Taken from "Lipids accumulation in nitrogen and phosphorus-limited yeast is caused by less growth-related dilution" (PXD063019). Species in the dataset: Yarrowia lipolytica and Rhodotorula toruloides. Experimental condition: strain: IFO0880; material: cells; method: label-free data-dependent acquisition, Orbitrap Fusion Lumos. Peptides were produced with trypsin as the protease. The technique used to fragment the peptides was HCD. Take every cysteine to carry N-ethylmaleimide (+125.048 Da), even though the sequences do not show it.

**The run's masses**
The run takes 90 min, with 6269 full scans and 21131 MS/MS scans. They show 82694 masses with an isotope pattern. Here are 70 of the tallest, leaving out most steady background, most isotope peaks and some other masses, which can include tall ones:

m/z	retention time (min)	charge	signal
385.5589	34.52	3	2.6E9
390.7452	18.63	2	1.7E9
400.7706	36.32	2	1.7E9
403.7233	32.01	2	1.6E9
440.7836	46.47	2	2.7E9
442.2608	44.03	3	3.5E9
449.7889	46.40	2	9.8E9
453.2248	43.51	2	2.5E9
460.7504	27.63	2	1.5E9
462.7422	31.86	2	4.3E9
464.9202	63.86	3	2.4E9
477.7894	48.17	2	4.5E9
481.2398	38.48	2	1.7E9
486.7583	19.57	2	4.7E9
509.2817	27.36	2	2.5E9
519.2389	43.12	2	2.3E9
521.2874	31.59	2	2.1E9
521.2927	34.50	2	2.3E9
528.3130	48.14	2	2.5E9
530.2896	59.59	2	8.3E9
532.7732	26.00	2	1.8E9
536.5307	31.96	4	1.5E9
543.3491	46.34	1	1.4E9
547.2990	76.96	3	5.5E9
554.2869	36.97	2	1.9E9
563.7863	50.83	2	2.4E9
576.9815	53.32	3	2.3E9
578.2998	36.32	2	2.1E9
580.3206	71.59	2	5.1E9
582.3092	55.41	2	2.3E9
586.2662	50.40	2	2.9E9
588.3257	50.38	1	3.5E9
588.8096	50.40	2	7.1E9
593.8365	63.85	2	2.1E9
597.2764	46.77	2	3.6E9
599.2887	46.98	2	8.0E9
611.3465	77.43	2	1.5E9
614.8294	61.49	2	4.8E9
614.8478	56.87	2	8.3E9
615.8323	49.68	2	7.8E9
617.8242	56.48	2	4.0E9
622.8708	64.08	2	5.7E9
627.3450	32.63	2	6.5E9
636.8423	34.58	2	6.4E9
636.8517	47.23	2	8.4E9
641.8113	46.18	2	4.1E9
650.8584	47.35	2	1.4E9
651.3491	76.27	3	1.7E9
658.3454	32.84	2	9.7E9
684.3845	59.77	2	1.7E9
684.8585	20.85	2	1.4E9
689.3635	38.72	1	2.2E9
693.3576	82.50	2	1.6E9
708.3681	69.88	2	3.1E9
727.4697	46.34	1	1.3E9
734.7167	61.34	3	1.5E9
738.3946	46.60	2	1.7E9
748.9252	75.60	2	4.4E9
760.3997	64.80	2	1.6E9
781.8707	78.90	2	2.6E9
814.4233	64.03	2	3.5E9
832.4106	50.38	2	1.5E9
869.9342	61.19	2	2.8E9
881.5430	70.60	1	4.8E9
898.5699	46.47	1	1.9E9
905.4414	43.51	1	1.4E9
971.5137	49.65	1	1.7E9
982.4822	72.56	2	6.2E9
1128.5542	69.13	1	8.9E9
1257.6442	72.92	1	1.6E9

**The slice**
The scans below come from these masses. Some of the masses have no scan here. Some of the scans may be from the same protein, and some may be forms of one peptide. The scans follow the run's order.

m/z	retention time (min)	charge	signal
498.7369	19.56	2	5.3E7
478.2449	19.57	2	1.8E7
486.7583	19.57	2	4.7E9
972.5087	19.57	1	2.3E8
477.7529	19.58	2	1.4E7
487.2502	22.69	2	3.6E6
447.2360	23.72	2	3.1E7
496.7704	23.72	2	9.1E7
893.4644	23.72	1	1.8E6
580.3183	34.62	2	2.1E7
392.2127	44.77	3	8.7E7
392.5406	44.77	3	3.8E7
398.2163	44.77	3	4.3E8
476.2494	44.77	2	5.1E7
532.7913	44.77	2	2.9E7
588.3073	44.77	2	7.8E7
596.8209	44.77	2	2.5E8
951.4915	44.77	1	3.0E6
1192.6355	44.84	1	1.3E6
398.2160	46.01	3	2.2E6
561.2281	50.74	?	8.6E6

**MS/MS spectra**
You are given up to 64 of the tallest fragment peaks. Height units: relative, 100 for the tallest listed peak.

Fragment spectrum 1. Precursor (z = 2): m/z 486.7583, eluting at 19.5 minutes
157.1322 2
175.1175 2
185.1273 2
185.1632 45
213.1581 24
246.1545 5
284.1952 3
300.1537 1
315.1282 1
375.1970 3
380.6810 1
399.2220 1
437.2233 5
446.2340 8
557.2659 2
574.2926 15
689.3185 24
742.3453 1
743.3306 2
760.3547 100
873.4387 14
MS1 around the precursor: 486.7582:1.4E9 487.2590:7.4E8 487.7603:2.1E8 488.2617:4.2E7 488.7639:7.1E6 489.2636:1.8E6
Best match: VLADQAEAR
Posterior probability: 0.99
Protein: 60S ribosomal protein l19 (Rt10032_c01g0106, A0A511K6X1)
Annotation:
157.1322 2 int LA-CO
175.1175 2 y1
185.1273 2 int LA
185.1632 45 a2
213.1581 24 b2
246.1545 5 y2
284.1952 3 b3
300.1537 1 int LAD
315.1282 1 int ADQ
375.1970 3 y3
380.6810 1 y7++
399.2220 1 b4
437.2233 5 y8++
446.2340 8 y4
557.2659 2 y5-NH3
574.2926 15 y5
689.3185 24 y6
742.3453 1 y7-H2O
743.3306 2 y7-NH3
760.3547 100 y7
873.4387 14 y8

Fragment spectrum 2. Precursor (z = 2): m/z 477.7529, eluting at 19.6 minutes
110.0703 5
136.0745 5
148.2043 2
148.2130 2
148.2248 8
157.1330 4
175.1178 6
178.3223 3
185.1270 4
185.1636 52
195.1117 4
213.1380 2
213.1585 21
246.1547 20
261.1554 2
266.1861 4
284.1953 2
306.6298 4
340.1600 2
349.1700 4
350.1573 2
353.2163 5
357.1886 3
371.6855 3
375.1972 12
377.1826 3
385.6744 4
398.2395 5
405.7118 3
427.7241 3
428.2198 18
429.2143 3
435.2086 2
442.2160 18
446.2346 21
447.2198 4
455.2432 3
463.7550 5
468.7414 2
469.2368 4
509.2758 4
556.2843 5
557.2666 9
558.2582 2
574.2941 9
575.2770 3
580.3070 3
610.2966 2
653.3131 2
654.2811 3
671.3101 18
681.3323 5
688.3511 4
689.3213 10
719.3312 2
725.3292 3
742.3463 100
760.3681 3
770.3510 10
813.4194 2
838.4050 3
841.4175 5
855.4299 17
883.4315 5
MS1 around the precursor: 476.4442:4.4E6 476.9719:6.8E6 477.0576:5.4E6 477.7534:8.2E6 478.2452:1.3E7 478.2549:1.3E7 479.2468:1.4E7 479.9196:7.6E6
Against scan 1, the neutral mass is about 18.01 Da lighter. Recurring here: scan 1's b2, b3, y1, y2, y3, y4 and y5. Moved by the same mass, divided by the ion's charge: that scan's y6 to 671.31, y7 to 742.35, y8 to 855.43, y8++ to 428.22.
Best match: VLAD(-h2o)QAEAR
Posterior probability: 0.90
Protein: 60S ribosomal protein l19 (Rt10032_c01g0106, A0A511K6X1)
Annotation:
110.0703 5 ?
136.0745 5 ?
148.2043 2 ?
148.2130 2 ?
148.2248 8 ?
157.1330 4 int LA-CO
175.1178 6 y1
178.3223 3 ?
185.1270 4 int LA
185.1636 52 a2
195.1117 4 ?
213.1380 2 ?
213.1585 21 b2
246.1547 20 y2
261.1554 2 ?
266.1861 4 b3-H2O
284.1953 2 b3
306.6298 4 ?
340.1600 2 ?
349.1700 4 ?
350.1573 2 ?
353.2163 5 ?
357.1886 3 y3-H2O
371.6855 3 ?
375.1972 12 y3
377.1826 3 ?
385.6744 4 ?
398.2395 5 ?
405.7118 3 ?
427.7241 3 ?
428.2198 18 y8++
429.2143 3 y4-NH3
435.2086 2 ?
442.2160 18 ?
446.2346 21 y4
447.2198 4 ?
455.2432 3 ?
463.7550 5 ?
468.7414 2 precursor-H2O++
469.2368 4 precursor-NH3++
509.2758 4 b5
556.2843 5 y5-H2O
557.2666 9 y5-NH3
558.2582 2 ?
574.2941 9 y5
575.2770 3 ?
580.3070 3 b6
610.2966 2 ?
653.3131 2 ?
654.2811 3 y6-NH3
671.3101 18 y6
681.3323 5 ?
688.3511 4 ?
689.3213 10 ?
719.3312 2 ?
725.3292 3 y7-NH3
742.3463 100 y7
760.3681 3 ?
770.3510 10 ?
813.4194 2 ?
838.4050 3 y8-NH3
841.4175 5 ?
855.4299 17 y8
883.4315 5 ?

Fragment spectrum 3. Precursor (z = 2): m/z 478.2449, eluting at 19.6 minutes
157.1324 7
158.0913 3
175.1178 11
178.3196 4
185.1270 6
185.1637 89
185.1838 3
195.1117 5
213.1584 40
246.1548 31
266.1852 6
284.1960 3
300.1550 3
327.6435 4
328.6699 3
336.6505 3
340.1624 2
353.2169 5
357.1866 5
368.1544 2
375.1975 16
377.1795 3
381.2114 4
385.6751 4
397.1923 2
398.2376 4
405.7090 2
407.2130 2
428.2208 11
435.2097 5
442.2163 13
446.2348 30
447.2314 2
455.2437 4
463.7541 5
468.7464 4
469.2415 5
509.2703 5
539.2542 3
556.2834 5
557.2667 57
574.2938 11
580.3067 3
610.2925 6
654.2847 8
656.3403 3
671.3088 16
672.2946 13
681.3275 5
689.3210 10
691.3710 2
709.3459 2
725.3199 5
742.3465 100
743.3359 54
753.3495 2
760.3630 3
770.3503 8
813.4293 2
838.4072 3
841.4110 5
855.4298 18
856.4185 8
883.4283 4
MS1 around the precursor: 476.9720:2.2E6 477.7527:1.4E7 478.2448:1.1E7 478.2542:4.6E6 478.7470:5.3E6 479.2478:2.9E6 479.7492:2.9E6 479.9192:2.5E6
Relative to scan 1, the neutral mass is about 17.03 Da lighter. The peaks in common include that scan's b2, b3, y1, y2, y3 and y4. Moved by the same mass: scan 1's y5 to 557.27, y6 to 672.29, y7 to 743.34, y8 to 856.42.
Best match: VLADQ(-nh3)AEAR
Posterior probability: 0.70
Protein: 60S ribosomal protein l19 (Rt10032_c01g0106, A0A511K6X1), if the peptide is right
Annotation:
157.1324 7 int LA-CO
158.0913 3 y1-NH3
175.1178 11 y1
178.3196 4 ?
185.1270 6 int LA
185.1637 89 a2
185.1838 3 ?
195.1117 5 ?
213.1584 40 b2
246.1548 31 y2
266.1852 6 b3-H2O
284.1960 3 b3
300.1550 3 int LAD
327.6435 4 y6-H2O++
328.6699 3 ?
336.6505 3 y6++
340.1624 2 ?
353.2169 5 ?
357.1866 5 y3-H2O
368.1544 2 ?
375.1975 16 y3
377.1795 3 ?
381.2114 4 b4-H2O
385.6751 4 ?
397.1923 2 ?
398.2376 4 ?
405.7090 2 ?
407.2130 2 ?
428.2208 11 y4-H2O
435.2097 5 ?
442.2163 13 ?
446.2348 30 y4
447.2314 2 ?
455.2437 4 ?
463.7541 5 ?
468.7464 4 ?
469.2415 5 precursor-H2O++
509.2703 5 ?
539.2542 3 y5-H2O
556.2834 5 ?
557.2667 57 y5
574.2938 11 ?
580.3067 3 ?
610.2925 6 ?
654.2847 8 y6-H2O
656.3403 3 ?
671.3088 16 ?
672.2946 13 y6
681.3275 5 ?
689.3210 10 ?
691.3710 2 ?
709.3459 2 ?
725.3199 5 y7-H2O
742.3465 100 ?
743.3359 54 y7
753.3495 2 ?
760.3630 3 ?
770.3503 8 ?
813.4293 2 ?
838.4072 3 y8-H2O
841.4110 5 ?
855.4298 18 ?
856.4185 8 y8
883.4283 4 ?

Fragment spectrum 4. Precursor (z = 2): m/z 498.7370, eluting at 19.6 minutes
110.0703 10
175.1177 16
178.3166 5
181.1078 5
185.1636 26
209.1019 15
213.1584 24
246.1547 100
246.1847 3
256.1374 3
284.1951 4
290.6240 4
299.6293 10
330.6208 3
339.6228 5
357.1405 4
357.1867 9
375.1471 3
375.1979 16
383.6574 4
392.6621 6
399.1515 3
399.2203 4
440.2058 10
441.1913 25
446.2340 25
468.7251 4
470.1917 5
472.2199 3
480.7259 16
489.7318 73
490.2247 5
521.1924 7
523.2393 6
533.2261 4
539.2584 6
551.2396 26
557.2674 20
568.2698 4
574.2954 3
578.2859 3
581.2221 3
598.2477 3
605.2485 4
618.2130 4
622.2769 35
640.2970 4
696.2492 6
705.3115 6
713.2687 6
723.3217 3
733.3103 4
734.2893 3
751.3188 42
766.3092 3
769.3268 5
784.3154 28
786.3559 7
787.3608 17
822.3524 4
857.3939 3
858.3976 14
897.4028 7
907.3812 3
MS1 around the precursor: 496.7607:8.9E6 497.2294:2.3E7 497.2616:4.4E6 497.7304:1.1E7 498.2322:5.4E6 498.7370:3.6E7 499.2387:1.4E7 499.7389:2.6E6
Best match: not identified

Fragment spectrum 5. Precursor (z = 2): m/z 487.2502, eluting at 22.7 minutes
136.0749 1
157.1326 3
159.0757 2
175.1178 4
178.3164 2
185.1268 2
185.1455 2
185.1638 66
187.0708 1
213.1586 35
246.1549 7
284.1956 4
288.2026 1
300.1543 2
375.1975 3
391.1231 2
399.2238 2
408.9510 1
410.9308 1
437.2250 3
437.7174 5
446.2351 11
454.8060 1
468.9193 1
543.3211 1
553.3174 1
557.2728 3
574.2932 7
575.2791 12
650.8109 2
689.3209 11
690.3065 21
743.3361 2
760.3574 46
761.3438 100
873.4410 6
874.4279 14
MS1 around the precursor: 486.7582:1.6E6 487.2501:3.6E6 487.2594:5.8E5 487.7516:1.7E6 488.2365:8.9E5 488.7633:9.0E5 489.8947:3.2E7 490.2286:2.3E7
Relative to scan 1, the neutral mass is about 0.98 Da heavier. Shared peaks include that scan's b2, b3, b4, y1, y2, y3 and y4. Shifted by that mass, divided by the ion's charge: that scan's y5 to 575.28, y6 to 690.31, y7 to 761.34, y8 to 874.43, y8++ to 437.72.
Best match: VLADQ(deam)AEAR
Posterior probability: 0.99
Protein: 60S ribosomal protein l19 (Rt10032_c01g0106, A0A511K6X1)
Annotation:
136.0749 1 ?
157.1326 3 int LA-CO
159.0757 2 int AD-CO
175.1178 4 y1
178.3164 2 ?
185.1268 2 int LA
185.1455 2 ?
185.1638 66 a2
187.0708 1 int AD
213.1586 35 b2
246.1549 7 y2
284.1956 4 b3
288.2026 1 ?
300.1543 2 int LAD
375.1975 3 y3
391.1231 2 ?
399.2238 2 b4
408.9510 1 ?
410.9308 1 ?
437.2250 3 ?
437.7174 5 y8++
446.2351 11 y4
454.8060 1 ?
468.9193 1 ?
543.3211 1 ?
553.3174 1 ?
557.2728 3 y5-H2O
574.2932 7 ?
575.2791 12 y5
650.8109 2 ?
689.3209 11 ?
690.3065 21 y6
743.3361 2 y7-H2O
760.3574 46 ?
761.3438 100 y7
873.4410 6 ?
874.4279 14 y8

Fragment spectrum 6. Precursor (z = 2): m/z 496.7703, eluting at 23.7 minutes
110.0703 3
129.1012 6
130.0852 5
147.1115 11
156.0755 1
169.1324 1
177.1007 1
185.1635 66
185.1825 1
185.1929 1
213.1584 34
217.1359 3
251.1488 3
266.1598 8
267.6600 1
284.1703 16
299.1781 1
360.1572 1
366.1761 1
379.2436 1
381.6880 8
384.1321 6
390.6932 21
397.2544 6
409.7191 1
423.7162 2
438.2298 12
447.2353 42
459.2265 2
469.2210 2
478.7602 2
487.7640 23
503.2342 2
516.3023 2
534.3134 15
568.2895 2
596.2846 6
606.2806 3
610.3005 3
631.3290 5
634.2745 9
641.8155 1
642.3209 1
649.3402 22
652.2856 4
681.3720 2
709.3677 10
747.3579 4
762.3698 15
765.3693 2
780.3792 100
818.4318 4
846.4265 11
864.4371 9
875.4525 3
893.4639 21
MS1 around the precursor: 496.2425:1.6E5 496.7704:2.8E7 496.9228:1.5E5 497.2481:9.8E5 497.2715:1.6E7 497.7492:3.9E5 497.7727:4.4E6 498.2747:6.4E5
Best match: VLMDHIHK
Posterior probability: 0.99
Protein: 60S ribosomal protein l19 (Rt10032_c01g0106, A0A511K6X1)
Annotation:
110.0703 3 imm H
129.1012 6 y1-H2O
130.0852 5 y1-NH3
147.1115 11 y1
156.0755 1 ?
169.1324 1 ?
177.1007 1 ?
185.1635 66 a2
185.1825 1 ?
185.1929 1 ?
213.1584 34 b2
217.1359 3 ?
251.1488 3 int HI
266.1598 8 y2-H2O
267.6600 1 y4++
284.1703 16 y2
299.1781 1 ?
360.1572 1 int LMD
366.1761 1 int DHI
379.2436 1 y3-H2O
381.6880 8 y6-H2O++
384.1321 6 int MDH
390.6932 21 y6++
397.2544 6 y3
409.7191 1 ?
423.7162 2 b7++
438.2298 12 y7-H2O++
447.2353 42 y7++
459.2265 2 b4
469.2210 2 ?
478.7602 2 ?
487.7640 23 precursor-H2O++
503.2342 2 int DHIH
516.3023 2 y4-H2O
534.3134 15 y4
568.2895 2 a5
596.2846 6 b5
606.2806 3 ?
610.3005 3 ?
631.3290 5 y5-H2O
634.2745 9 ?
641.8155 1 ?
642.3209 1 ?
649.3402 22 y5
652.2856 4 ?
681.3720 2 a6
709.3677 10 b6
747.3579 4 ?
762.3698 15 y6-H2O
765.3693 2 ?
780.3792 100 y6
818.4318 4 a7
846.4265 11 b7
864.4371 9 ?
875.4525 3 y7-H2O
893.4639 21 y7

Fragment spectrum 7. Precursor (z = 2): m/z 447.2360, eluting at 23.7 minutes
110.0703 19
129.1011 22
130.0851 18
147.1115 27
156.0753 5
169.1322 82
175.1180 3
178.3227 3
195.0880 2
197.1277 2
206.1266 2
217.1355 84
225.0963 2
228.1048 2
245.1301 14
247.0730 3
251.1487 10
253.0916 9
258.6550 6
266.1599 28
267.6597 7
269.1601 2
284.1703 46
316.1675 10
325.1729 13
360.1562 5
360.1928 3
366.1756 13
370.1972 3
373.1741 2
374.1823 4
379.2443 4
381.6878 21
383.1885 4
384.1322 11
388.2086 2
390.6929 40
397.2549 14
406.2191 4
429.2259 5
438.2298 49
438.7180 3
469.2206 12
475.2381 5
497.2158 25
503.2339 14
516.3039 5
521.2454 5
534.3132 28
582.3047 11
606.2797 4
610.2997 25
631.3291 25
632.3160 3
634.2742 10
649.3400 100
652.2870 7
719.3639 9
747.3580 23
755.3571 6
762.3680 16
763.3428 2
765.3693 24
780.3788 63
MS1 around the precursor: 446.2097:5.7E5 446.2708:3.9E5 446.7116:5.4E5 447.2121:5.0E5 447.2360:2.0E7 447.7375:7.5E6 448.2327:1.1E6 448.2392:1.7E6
Compared with scan 6, the neutral mass is about 99.07 Da lighter. The two peak together, so the shorter may have broken off the longer in the ion source. The peaks in common include scan 6's y1, y2, y3, y4, y4++, y5, y6 and y6++. Moved by the same mass, divided by the ion's charge: that scan's b4 to 360.16 (b3 here), b5 to 497.22 (b4 here), b6 to 610.30 (b5 here), b7 to 747.36 (b6 here), b7++ to 374.18 (b6++ here).
Best match: LMDHIHK
Posterior probability: 0.99
Protein: 60S ribosomal protein l19 (Rt10032_c01g0106, A0A511K6X1)
Annotation:
110.0703 19 imm H
129.1011 22 y1-H2O
130.0851 18 y1-NH3
147.1115 27 y1
156.0753 5 ?
169.1322 82 ?
175.1180 3 ?
178.3227 3 ?
195.0880 2 ?
197.1277 2 ?
206.1266 2 ?
217.1355 84 a2
225.0963 2 int DH-CO
228.1048 2 ?
245.1301 14 b2
247.0730 3 int MD
251.1487 10 int HI
253.0916 9 int DH
258.6550 6 ?
266.1599 28 y2-H2O
267.6597 7 y4++
269.1601 2 ?
284.1703 46 y2
316.1675 10 y5-H2O++
325.1729 13 y5++
360.1562 5 b3
360.1928 3 ?
366.1756 13 int DHI
370.1972 3 ?
373.1741 2 ?
374.1823 4 b6++
379.2443 4 y3-H2O
381.6878 21 y6-H2O++
383.1885 4 ?
384.1322 11 int MDH
388.2086 2 int HIH
390.6929 40 y6++
397.2549 14 y3
406.2191 4 ?
429.2259 5 ?
438.2298 49 precursor-H2O++
438.7180 3 precursor-NH3++
469.2206 12 a4
475.2381 5 ?
497.2158 25 b4
503.2339 14 int DHIH
516.3039 5 y4-H2O
521.2454 5 ?
534.3132 28 y4
582.3047 11 a5
606.2797 4 ?
610.2997 25 b5
631.3291 25 y5-H2O
632.3160 3 y5-NH3
634.2742 10 ?
649.3400 100 y5
652.2870 7 ?
719.3639 9 a6
747.3580 23 b6
755.3571 6 ?
762.3680 16 y6-H2O
763.3428 2 ?
765.3693 24 ?
780.3788 63 y6

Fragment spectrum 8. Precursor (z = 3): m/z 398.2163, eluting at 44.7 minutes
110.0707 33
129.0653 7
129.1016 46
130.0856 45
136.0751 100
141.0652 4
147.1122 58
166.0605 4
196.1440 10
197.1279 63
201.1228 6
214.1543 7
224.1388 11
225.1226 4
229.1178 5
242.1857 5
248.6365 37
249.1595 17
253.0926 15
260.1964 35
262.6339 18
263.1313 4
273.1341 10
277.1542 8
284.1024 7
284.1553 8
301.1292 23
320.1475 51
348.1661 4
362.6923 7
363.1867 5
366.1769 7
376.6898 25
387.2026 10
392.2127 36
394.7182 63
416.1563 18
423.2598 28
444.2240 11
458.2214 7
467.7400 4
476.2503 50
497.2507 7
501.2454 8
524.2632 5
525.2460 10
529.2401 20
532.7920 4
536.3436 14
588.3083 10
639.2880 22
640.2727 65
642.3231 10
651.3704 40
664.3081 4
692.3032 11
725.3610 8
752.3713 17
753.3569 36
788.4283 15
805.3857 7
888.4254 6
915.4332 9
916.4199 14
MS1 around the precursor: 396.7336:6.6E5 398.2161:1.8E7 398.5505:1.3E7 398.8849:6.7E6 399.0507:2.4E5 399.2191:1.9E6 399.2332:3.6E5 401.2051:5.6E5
Best match: QLYHDLYLK
Posterior probability: 0.99
Protein: 60S ribosomal protein l19 (Rt10032_c01g0106, A0A511K6X1)
Annotation:
110.0707 33 imm H
129.0653 7 ?
129.1016 46 y1-H2O
130.0856 45 y1-NH3
136.0751 100 imm Y
141.0652 4 ?
147.1122 58 y1
166.0605 4 ?
196.1440 10 ?
197.1279 63 ?
201.1228 6 int DL-CO
214.1543 7 a2
224.1388 11 b2-H2O
225.1226 4 b2-NH3
229.1178 5 int DL
242.1857 5 y2-H2O
248.6365 37 ?
249.1595 17 int LY-CO
253.0926 15 int HD
260.1964 35 y2
262.6339 18 b4-H2O++
263.1313 4 ?
273.1341 10 int YH-CO
277.1542 8 int LY
284.1024 7 ?
284.1553 8 ?
301.1292 23 int YH
320.1475 51 b5-H2O++
348.1661 4 ?
362.6923 7 ?
363.1867 5 ?
366.1769 7 int HDL
376.6898 25 b6-H2O++
387.2026 10 b3-H2O
392.2127 36 precursor-H2O+++
394.7182 63 y6++
416.1563 18 int YHD
423.2598 28 y3
444.2240 11 ?
458.2214 7 b7-H2O++
467.7400 4 y7-NH3++
476.2503 50 y7++
497.2507 7 ?
501.2454 8 ?
524.2632 5 b4-H2O
525.2460 10 b4-NH3
529.2401 20 int LYHD
532.7920 4 y8++
536.3436 14 y4
588.3083 10 ?
639.2880 22 b5-H2O
640.2727 65 b5-NH3
642.3231 10 ?
651.3704 40 y5
664.3081 4 ?
692.3032 11 ?
725.3610 8 ?
752.3713 17 b6-H2O
753.3569 36 b6-NH3
788.4283 15 y6
805.3857 7 ?
888.4254 6 ?
915.4332 9 b7-H2O
916.4199 14 b7-NH3

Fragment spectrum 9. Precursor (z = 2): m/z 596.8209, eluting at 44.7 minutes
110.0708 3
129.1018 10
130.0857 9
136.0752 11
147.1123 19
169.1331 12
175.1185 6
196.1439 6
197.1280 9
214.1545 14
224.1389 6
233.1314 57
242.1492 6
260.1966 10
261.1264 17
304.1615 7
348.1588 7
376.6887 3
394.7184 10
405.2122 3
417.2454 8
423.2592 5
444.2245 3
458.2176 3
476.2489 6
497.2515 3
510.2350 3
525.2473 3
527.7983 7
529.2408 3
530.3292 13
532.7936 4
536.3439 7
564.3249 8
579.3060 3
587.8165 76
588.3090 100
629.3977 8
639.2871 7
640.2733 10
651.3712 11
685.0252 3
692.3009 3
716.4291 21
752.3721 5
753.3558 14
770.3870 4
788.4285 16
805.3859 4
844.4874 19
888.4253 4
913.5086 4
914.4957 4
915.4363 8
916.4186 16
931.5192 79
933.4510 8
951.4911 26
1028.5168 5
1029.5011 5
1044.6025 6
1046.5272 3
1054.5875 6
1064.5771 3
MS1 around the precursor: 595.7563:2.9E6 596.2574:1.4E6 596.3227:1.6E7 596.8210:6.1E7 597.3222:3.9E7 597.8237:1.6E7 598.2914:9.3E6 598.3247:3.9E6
The same neutral mass as scan 8, in a different charge state and at about the same time. Recurring here: that scan's y2, y3, y4, y5, y6, y6++, y7++ and y8++.
Best match: QLYHDLYLK
Posterior probability: 0.99
Protein: 60S ribosomal protein l19 (Rt10032_c01g0106, A0A511K6X1)
Annotation:
110.0708 3 imm H
129.1018 10 y1-H2O
130.0857 9 y1-NH3
136.0752 11 imm Y
147.1123 19 y1
169.1331 12 ?
175.1185 6 ?
196.1439 6 ?
197.1280 9 ?
214.1545 14 a2
224.1389 6 b2-H2O
233.1314 57 ?
242.1492 6 b2
260.1966 10 y2
261.1264 17 ?
304.1615 7 ?
348.1588 7 ?
376.6887 3 b6-H2O++
394.7184 10 y6++
405.2122 3 b3
417.2454 8 ?
423.2592 5 y3
444.2245 3 ?
458.2176 3 b7-H2O++
476.2489 6 y7++
497.2515 3 ?
510.2350 3 ?
525.2473 3 b4-NH3
527.7983 7 ?
529.2408 3 int LYHD
530.3292 13 ?
532.7936 4 y8++
536.3439 7 y4
564.3249 8 ?
579.3060 3 ?
587.8165 76 precursor-H2O++
588.3090 100 precursor-NH3++
629.3977 8 ?
639.2871 7 b5-H2O
640.2733 10 b5-NH3
651.3712 11 y5
685.0252 3 ?
692.3009 3 ?
716.4291 21 ?
752.3721 5 b6-H2O
753.3558 14 b6-NH3
770.3870 4 b6
788.4285 16 y6
805.3859 4 ?
844.4874 19 ?
888.4253 4 ?
913.5086 4 ?
914.4957 4 ?
915.4363 8 b7-H2O
916.4186 16 b7-NH3
931.5192 79 ?
933.4510 8 b7
951.4911 26 y7
1028.5168 5 b8-H2O
1029.5011 5 b8-NH3
1044.6025 6 ?
1046.5272 3 b8
1054.5875 6 ?
1064.5771 3 y8
Probably co-isolated: M(ox)ISQSVLIER (2+), giving y1 175.12, b2 261.13, y2 304.16, b3 348.16, y3 417.25, y4 530.33, y5 629.40, y6 716.43, y7 844.49, y8 931.52, y9 1044.60

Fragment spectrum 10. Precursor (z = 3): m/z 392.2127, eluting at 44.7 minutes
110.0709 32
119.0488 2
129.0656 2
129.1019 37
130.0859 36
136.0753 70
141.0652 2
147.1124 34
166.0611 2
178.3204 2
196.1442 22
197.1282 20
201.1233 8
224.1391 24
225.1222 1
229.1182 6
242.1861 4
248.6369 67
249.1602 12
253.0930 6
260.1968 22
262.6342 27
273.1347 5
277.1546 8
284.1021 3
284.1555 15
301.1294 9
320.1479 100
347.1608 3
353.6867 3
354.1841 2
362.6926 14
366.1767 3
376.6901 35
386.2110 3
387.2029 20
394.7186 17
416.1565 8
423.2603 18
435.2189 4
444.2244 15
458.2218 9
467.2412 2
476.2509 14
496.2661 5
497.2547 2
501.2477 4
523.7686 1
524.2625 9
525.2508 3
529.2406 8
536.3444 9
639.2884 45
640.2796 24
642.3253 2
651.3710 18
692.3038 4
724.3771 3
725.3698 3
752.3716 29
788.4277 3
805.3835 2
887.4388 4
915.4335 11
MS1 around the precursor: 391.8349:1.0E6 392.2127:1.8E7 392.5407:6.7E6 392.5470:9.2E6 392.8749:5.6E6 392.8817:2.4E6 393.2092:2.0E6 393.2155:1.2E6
Best match: no reliable match

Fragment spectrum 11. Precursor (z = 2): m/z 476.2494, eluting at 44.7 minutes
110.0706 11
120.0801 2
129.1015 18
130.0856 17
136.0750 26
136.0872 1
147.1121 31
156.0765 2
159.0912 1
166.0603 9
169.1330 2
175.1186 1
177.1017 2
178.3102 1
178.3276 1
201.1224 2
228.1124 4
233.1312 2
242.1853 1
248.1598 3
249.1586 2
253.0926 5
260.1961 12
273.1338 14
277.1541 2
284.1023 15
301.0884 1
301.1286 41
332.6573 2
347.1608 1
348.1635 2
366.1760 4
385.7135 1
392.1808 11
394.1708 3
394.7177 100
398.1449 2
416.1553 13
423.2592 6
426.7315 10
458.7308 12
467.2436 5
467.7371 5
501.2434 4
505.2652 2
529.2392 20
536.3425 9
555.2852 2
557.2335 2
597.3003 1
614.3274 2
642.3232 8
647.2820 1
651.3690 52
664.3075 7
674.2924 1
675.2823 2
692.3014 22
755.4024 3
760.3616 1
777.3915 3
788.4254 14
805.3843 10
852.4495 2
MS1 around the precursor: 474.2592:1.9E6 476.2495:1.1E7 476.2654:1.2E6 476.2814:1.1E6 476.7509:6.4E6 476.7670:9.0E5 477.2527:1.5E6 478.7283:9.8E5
Compared with scan 8, the neutral mass is about 241.14 Da lighter. The two peak together, so the shorter may have broken off the longer in the ion source. Shared peaks include scan 8's y1, y2, y3, y4, y5, y6 and y6++.
Best match: YHDLYLK
Posterior probability: 0.99
Protein: 60S ribosomal protein l19 (Rt10032_c01g0106, A0A511K6X1)
Annotation:
110.0706 11 imm H
120.0801 2 ?
129.1015 18 y1-H2O
130.0856 17 y1-NH3
136.0750 26 imm Y
136.0872 1 ?
147.1121 31 y1
156.0765 2 ?
159.0912 1 ?
166.0603 9 ?
169.1330 2 ?
175.1186 1 ?
177.1017 2 ?
178.3102 1 ?
178.3276 1 ?
201.1224 2 ?
228.1124 4 ?
233.1312 2 ?
242.1853 1 y2-H2O
248.1598 3 ?
249.1586 2 int LY-CO
253.0926 5 int HD
260.1961 12 y2
273.1338 14 a2
277.1541 2 int LY
284.1023 15 ?
301.0884 1 ?
301.1286 41 b2
332.6573 2 ?
347.1608 1 ?
348.1635 2 ?
366.1760 4 int HDL
385.7135 1 y6-H2O++
392.1808 11 int DLY
394.1708 3 ?
394.7177 100 y6++
398.1449 2 b3-H2O
416.1553 13 b3
423.2592 6 y3
426.7315 10 ?
458.7308 12 ?
467.2436 5 precursor-H2O++
467.7371 5 precursor-NH3++
501.2434 4 a4
505.2652 2 int DLYL
529.2392 20 b4
536.3425 9 y4
555.2852 2 ?
557.2335 2 ?
597.3003 1 ?
614.3274 2 ?
642.3232 8 ?
647.2820 1 ?
651.3690 52 y5
664.3075 7 a5
674.2924 1 b5-H2O
675.2823 2 ?
692.3014 22 b5
755.4024 3 ?
760.3616 1 ?
777.3915 3 a6
788.4254 14 y6
805.3843 10 b6
852.4495 2 ?

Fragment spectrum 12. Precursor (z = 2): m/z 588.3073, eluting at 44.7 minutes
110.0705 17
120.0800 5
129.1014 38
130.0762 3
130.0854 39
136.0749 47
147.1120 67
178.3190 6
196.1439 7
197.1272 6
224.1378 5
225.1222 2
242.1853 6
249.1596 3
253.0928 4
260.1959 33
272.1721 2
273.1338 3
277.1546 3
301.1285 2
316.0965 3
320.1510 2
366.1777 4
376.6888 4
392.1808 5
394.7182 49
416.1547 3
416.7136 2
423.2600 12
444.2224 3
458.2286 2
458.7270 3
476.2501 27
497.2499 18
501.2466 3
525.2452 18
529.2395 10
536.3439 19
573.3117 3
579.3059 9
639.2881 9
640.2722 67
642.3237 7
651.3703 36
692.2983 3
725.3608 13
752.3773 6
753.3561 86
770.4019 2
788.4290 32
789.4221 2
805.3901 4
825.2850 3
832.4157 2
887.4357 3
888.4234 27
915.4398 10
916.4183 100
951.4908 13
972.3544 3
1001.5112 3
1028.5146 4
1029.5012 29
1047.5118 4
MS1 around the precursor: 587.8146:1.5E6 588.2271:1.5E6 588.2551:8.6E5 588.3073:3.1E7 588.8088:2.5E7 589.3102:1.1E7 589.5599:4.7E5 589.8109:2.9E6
Compared with scan 8, the neutral mass is about 17.03 Da lighter. The peaks in common include scan 8's y1, y2, y3, y4, y5, y6, y6++ and y7++.
Best match: (pyro)-QLYHDLYLK
Posterior probability: 0.99
Protein: 60S ribosomal protein l19 (Rt10032_c01g0106, A0A511K6X1)
Annotation:
110.0705 17 imm H
120.0800 5 ?
129.1014 38 y1-H2O
130.0762 3 ?
130.0854 39 y1-NH3
136.0749 47 imm Y
147.1120 67 y1
178.3190 6 ?
196.1439 7 ?
197.1272 6 a2
224.1378 5 ?
225.1222 2 b2
242.1853 6 y2-H2O
249.1596 3 int LY-CO
253.0928 4 int HD
260.1959 33 y2
272.1721 2 ?
273.1338 3 int YH-CO
277.1546 3 int LY
301.1285 2 int YH
316.0965 3 ?
320.1510 2 ?
366.1777 4 int HDL
376.6888 4 ?
392.1808 5 int DLY
394.7182 49 y6++
416.1547 3 int YHD
416.7136 2 ?
423.2600 12 y3
444.2224 3 ?
458.2286 2 ?
458.7270 3 ?
476.2501 27 y7++
497.2499 18 a4
501.2466 3 ?
525.2452 18 b4
529.2395 10 int LYHD
536.3439 19 y4
573.3117 3 ?
579.3059 9 precursor-H2O++
639.2881 9 ?
640.2722 67 b5
642.3237 7 ?
651.3703 36 y5
692.2983 3 ?
725.3608 13 a6
752.3773 6 ?
753.3561 86 b6
770.4019 2 ?
788.4290 32 y6
789.4221 2 ?
805.3901 4 ?
825.2850 3 ?
832.4157 2 ?
887.4357 3 ?
888.4234 27 a7
915.4398 10 ?
916.4183 100 b7
951.4908 13 y7
972.3544 3 ?
1001.5112 3 a8
1028.5146 4 ?
1029.5012 29 b8
1047.5118 4 ?

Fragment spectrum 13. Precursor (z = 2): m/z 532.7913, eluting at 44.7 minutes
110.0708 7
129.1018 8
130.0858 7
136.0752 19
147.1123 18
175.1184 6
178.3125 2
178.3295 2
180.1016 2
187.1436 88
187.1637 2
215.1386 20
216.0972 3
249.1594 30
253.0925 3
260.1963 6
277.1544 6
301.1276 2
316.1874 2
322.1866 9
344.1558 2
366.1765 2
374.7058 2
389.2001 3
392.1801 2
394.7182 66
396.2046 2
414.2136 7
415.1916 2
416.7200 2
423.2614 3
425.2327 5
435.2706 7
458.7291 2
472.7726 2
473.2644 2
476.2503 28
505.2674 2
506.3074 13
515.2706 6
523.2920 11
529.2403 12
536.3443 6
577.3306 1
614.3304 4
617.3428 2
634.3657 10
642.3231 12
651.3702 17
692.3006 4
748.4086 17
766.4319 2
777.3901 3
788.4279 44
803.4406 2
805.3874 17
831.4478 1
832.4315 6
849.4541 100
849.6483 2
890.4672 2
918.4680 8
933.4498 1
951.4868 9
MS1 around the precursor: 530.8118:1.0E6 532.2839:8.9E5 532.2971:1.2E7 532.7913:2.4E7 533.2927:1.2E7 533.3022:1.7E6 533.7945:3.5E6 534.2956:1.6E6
Compared with scan 11, this peptide measures about 113.08 Da heavier. The two peak together, so the shorter may have broken off the longer in the ion source. Shared peaks include that scan's y1, y2, y3, y4, y5, y6 and y6++. Moved by the same mass: that scan's b2 to 414.21 (b3 here), b3 to 529.24 (b4 here), b4 to 642.32 (b5 here), b5 to 805.39 (b6 here), b6 to 918.47 (b7 here).
Best match: LYHDLYLK
Posterior probability: 0.99
Protein: 60S ribosomal protein l19 (Rt10032_c01g0106, A0A511K6X1)
Annotation:
110.0708 7 imm H
129.1018 8 y1-H2O
130.0858 7 y1-NH3
136.0752 19 imm Y
147.1123 18 y1
175.1184 6 ?
178.3125 2 ?
178.3295 2 ?
180.1016 2 ?
187.1436 88 ?
187.1637 2 ?
215.1386 20 ?
216.0972 3 ?
249.1594 30 a2
253.0925 3 int HD
260.1963 6 y2
277.1544 6 b2
301.1276 2 int YH
316.1874 2 ?
322.1866 9 ?
344.1558 2 ?
366.1765 2 int HDL
374.7058 2 ?
389.2001 3 ?
392.1801 2 int DLY
394.7182 66 y6++
396.2046 2 b3-H2O
414.2136 7 b3
415.1916 2 ?
416.7200 2 ?
423.2614 3 y3
425.2327 5 ?
435.2706 7 ?
458.7291 2 ?
472.7726 2 ?
473.2644 2 ?
476.2503 28 y7++
505.2674 2 int DLYL
506.3074 13 ?
515.2706 6 ?
523.2920 11 ?
529.2403 12 b4
536.3443 6 y4
577.3306 1 ?
614.3304 4 a5
617.3428 2 ?
634.3657 10 ?
642.3231 12 b5
651.3702 17 y5
692.3006 4 ?
748.4086 17 ?
766.4319 2 ?
777.3901 3 a6
788.4279 44 y6
803.4406 2 ?
805.3874 17 b6
831.4478 1 ?
832.4315 6 ?
849.4541 100 ?
849.6483 2 ?
890.4672 2 ?
918.4680 8 b7
933.4498 1 ?
951.4868 9 y7

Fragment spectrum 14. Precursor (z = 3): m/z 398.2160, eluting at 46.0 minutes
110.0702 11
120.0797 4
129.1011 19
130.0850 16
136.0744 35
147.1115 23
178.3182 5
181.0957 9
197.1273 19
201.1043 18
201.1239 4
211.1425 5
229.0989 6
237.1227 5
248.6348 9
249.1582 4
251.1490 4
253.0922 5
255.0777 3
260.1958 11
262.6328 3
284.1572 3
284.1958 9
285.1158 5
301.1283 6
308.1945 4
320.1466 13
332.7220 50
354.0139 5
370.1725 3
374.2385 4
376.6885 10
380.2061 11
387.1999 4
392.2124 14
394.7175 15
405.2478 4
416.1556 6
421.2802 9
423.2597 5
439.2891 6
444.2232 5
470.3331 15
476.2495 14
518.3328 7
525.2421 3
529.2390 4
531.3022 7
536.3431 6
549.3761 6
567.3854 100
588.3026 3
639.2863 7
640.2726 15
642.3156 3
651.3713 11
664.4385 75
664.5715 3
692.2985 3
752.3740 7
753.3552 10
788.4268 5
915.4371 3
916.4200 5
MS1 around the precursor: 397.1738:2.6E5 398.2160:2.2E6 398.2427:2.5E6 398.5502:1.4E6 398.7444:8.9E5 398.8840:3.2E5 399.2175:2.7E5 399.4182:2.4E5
The same precursor as scan 8. Recurring here: scan 8's y1, y2, y3, y4, y5, y6, y6++ and y7++.
Best match: QLYHDLYLK
Posterior probability: 0.99
Protein: 60S ribosomal protein l19 (Rt10032_c01g0106, A0A511K6X1)
Annotation:
110.0702 11 imm H
120.0797 4 ?
129.1011 19 y1-H2O
130.0850 16 y1-NH3
136.0744 35 imm Y
147.1115 23 y1
178.3182 5 ?
181.0957 9 ?
197.1273 19 ?
201.1043 18 ?
201.1239 4 ?
211.1425 5 ?
229.0989 6 ?
237.1227 5 ?
248.6348 9 ?
249.1582 4 ?
251.1490 4 ?
253.0922 5 ?
255.0777 3 ?
260.1958 11 y2
262.6328 3 b4-H2O++
284.1572 3 ?
284.1958 9 ?
285.1158 5 ?
301.1283 6 ?
308.1945 4 ?
320.1466 13 b5-H2O++
332.7220 50 ?
354.0139 5 ?
370.1725 3 ?
374.2385 4 ?
376.6885 10 b6-H2O++
380.2061 11 ?
387.1999 4 b3-H2O
392.2124 14 precursor-H2O+++
394.7175 15 y6++
405.2478 4 y3-H2O
416.1556 6 int YHD
421.2802 9 ?
423.2597 5 y3
439.2891 6 ?
444.2232 5 ?
470.3331 15 ?
476.2495 14 y7++
518.3328 7 y4-H2O
525.2421 3 b4-NH3
529.2390 4 int LYHD
531.3022 7 ?
536.3431 6 y4
549.3761 6 ?
567.3854 100 ?
588.3026 3 ?
639.2863 7 b5-H2O
640.2726 15 b5-NH3
642.3156 3 ?
651.3713 11 y5
664.4385 75 ?
664.5715 3 ?
692.2985 3 ?
752.3740 7 b6-H2O
753.3552 10 b6-NH3
788.4268 5 y6
915.4371 3 b7-H2O
916.4200 5 b7-NH3

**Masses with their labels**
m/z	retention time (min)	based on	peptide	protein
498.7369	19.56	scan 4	not assigned	-
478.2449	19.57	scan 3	VLADQ(-nh3)AEAR (uncertain)	60S ribosomal protein l19 (A0A511K6X1), if the peptide is right
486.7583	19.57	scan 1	VLADQAEAR	60S ribosomal protein l19 (A0A511K6X1)
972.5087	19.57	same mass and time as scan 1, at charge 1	VLADQAEAR	60S ribosomal protein l19 (A0A511K6X1)
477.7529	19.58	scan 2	VLAD(-h2o)QAEAR	60S ribosomal protein l19 (A0A511K6X1)
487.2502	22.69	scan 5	VLADQ(deam)AEAR	60S ribosomal protein l19 (A0A511K6X1)
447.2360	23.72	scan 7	LMDHIHK	60S ribosomal protein l19 (A0A511K6X1)
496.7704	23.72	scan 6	VLMDHIHK	60S ribosomal protein l19 (A0A511K6X1)
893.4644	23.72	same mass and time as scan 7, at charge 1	LMDHIHK	60S ribosomal protein l19 (A0A511K6X1)
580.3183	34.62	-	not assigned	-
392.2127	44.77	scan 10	not assigned	-
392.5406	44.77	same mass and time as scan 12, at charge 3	(pyro)-QLYHDLYLK	60S ribosomal protein l19 (A0A511K6X1)
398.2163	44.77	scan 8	QLYHDLYLK	60S ribosomal protein l19 (A0A511K6X1)
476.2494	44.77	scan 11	YHDLYLK	60S ribosomal protein l19 (A0A511K6X1)
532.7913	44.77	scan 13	LYHDLYLK	60S ribosomal protein l19 (A0A511K6X1)
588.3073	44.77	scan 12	(pyro)-QLYHDLYLK	60S ribosomal protein l19 (A0A511K6X1)
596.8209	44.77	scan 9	QLYHDLYLK	60S ribosomal protein l19 (A0A511K6X1)
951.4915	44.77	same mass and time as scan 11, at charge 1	YHDLYLK	60S ribosomal protein l19 (A0A511K6X1)
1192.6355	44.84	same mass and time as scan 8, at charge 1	QLYHDLYLK	60S ribosomal protein l19 (A0A511K6X1)
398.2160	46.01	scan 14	QLYHDLYLK	60S ribosomal protein l19 (A0A511K6X1)
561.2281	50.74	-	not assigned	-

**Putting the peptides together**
- Scans 1, 2, 5, 6, 7, 8, 9, 11, 12, 13 and 14: 6 peptides of 60S ribosomal protein l19 (Rt10032_c01g0106, A0A511K6X1). These scans cover residues 118-126, 144-151 and 161-169 of its 202 residues. Scan 3 may belong here too.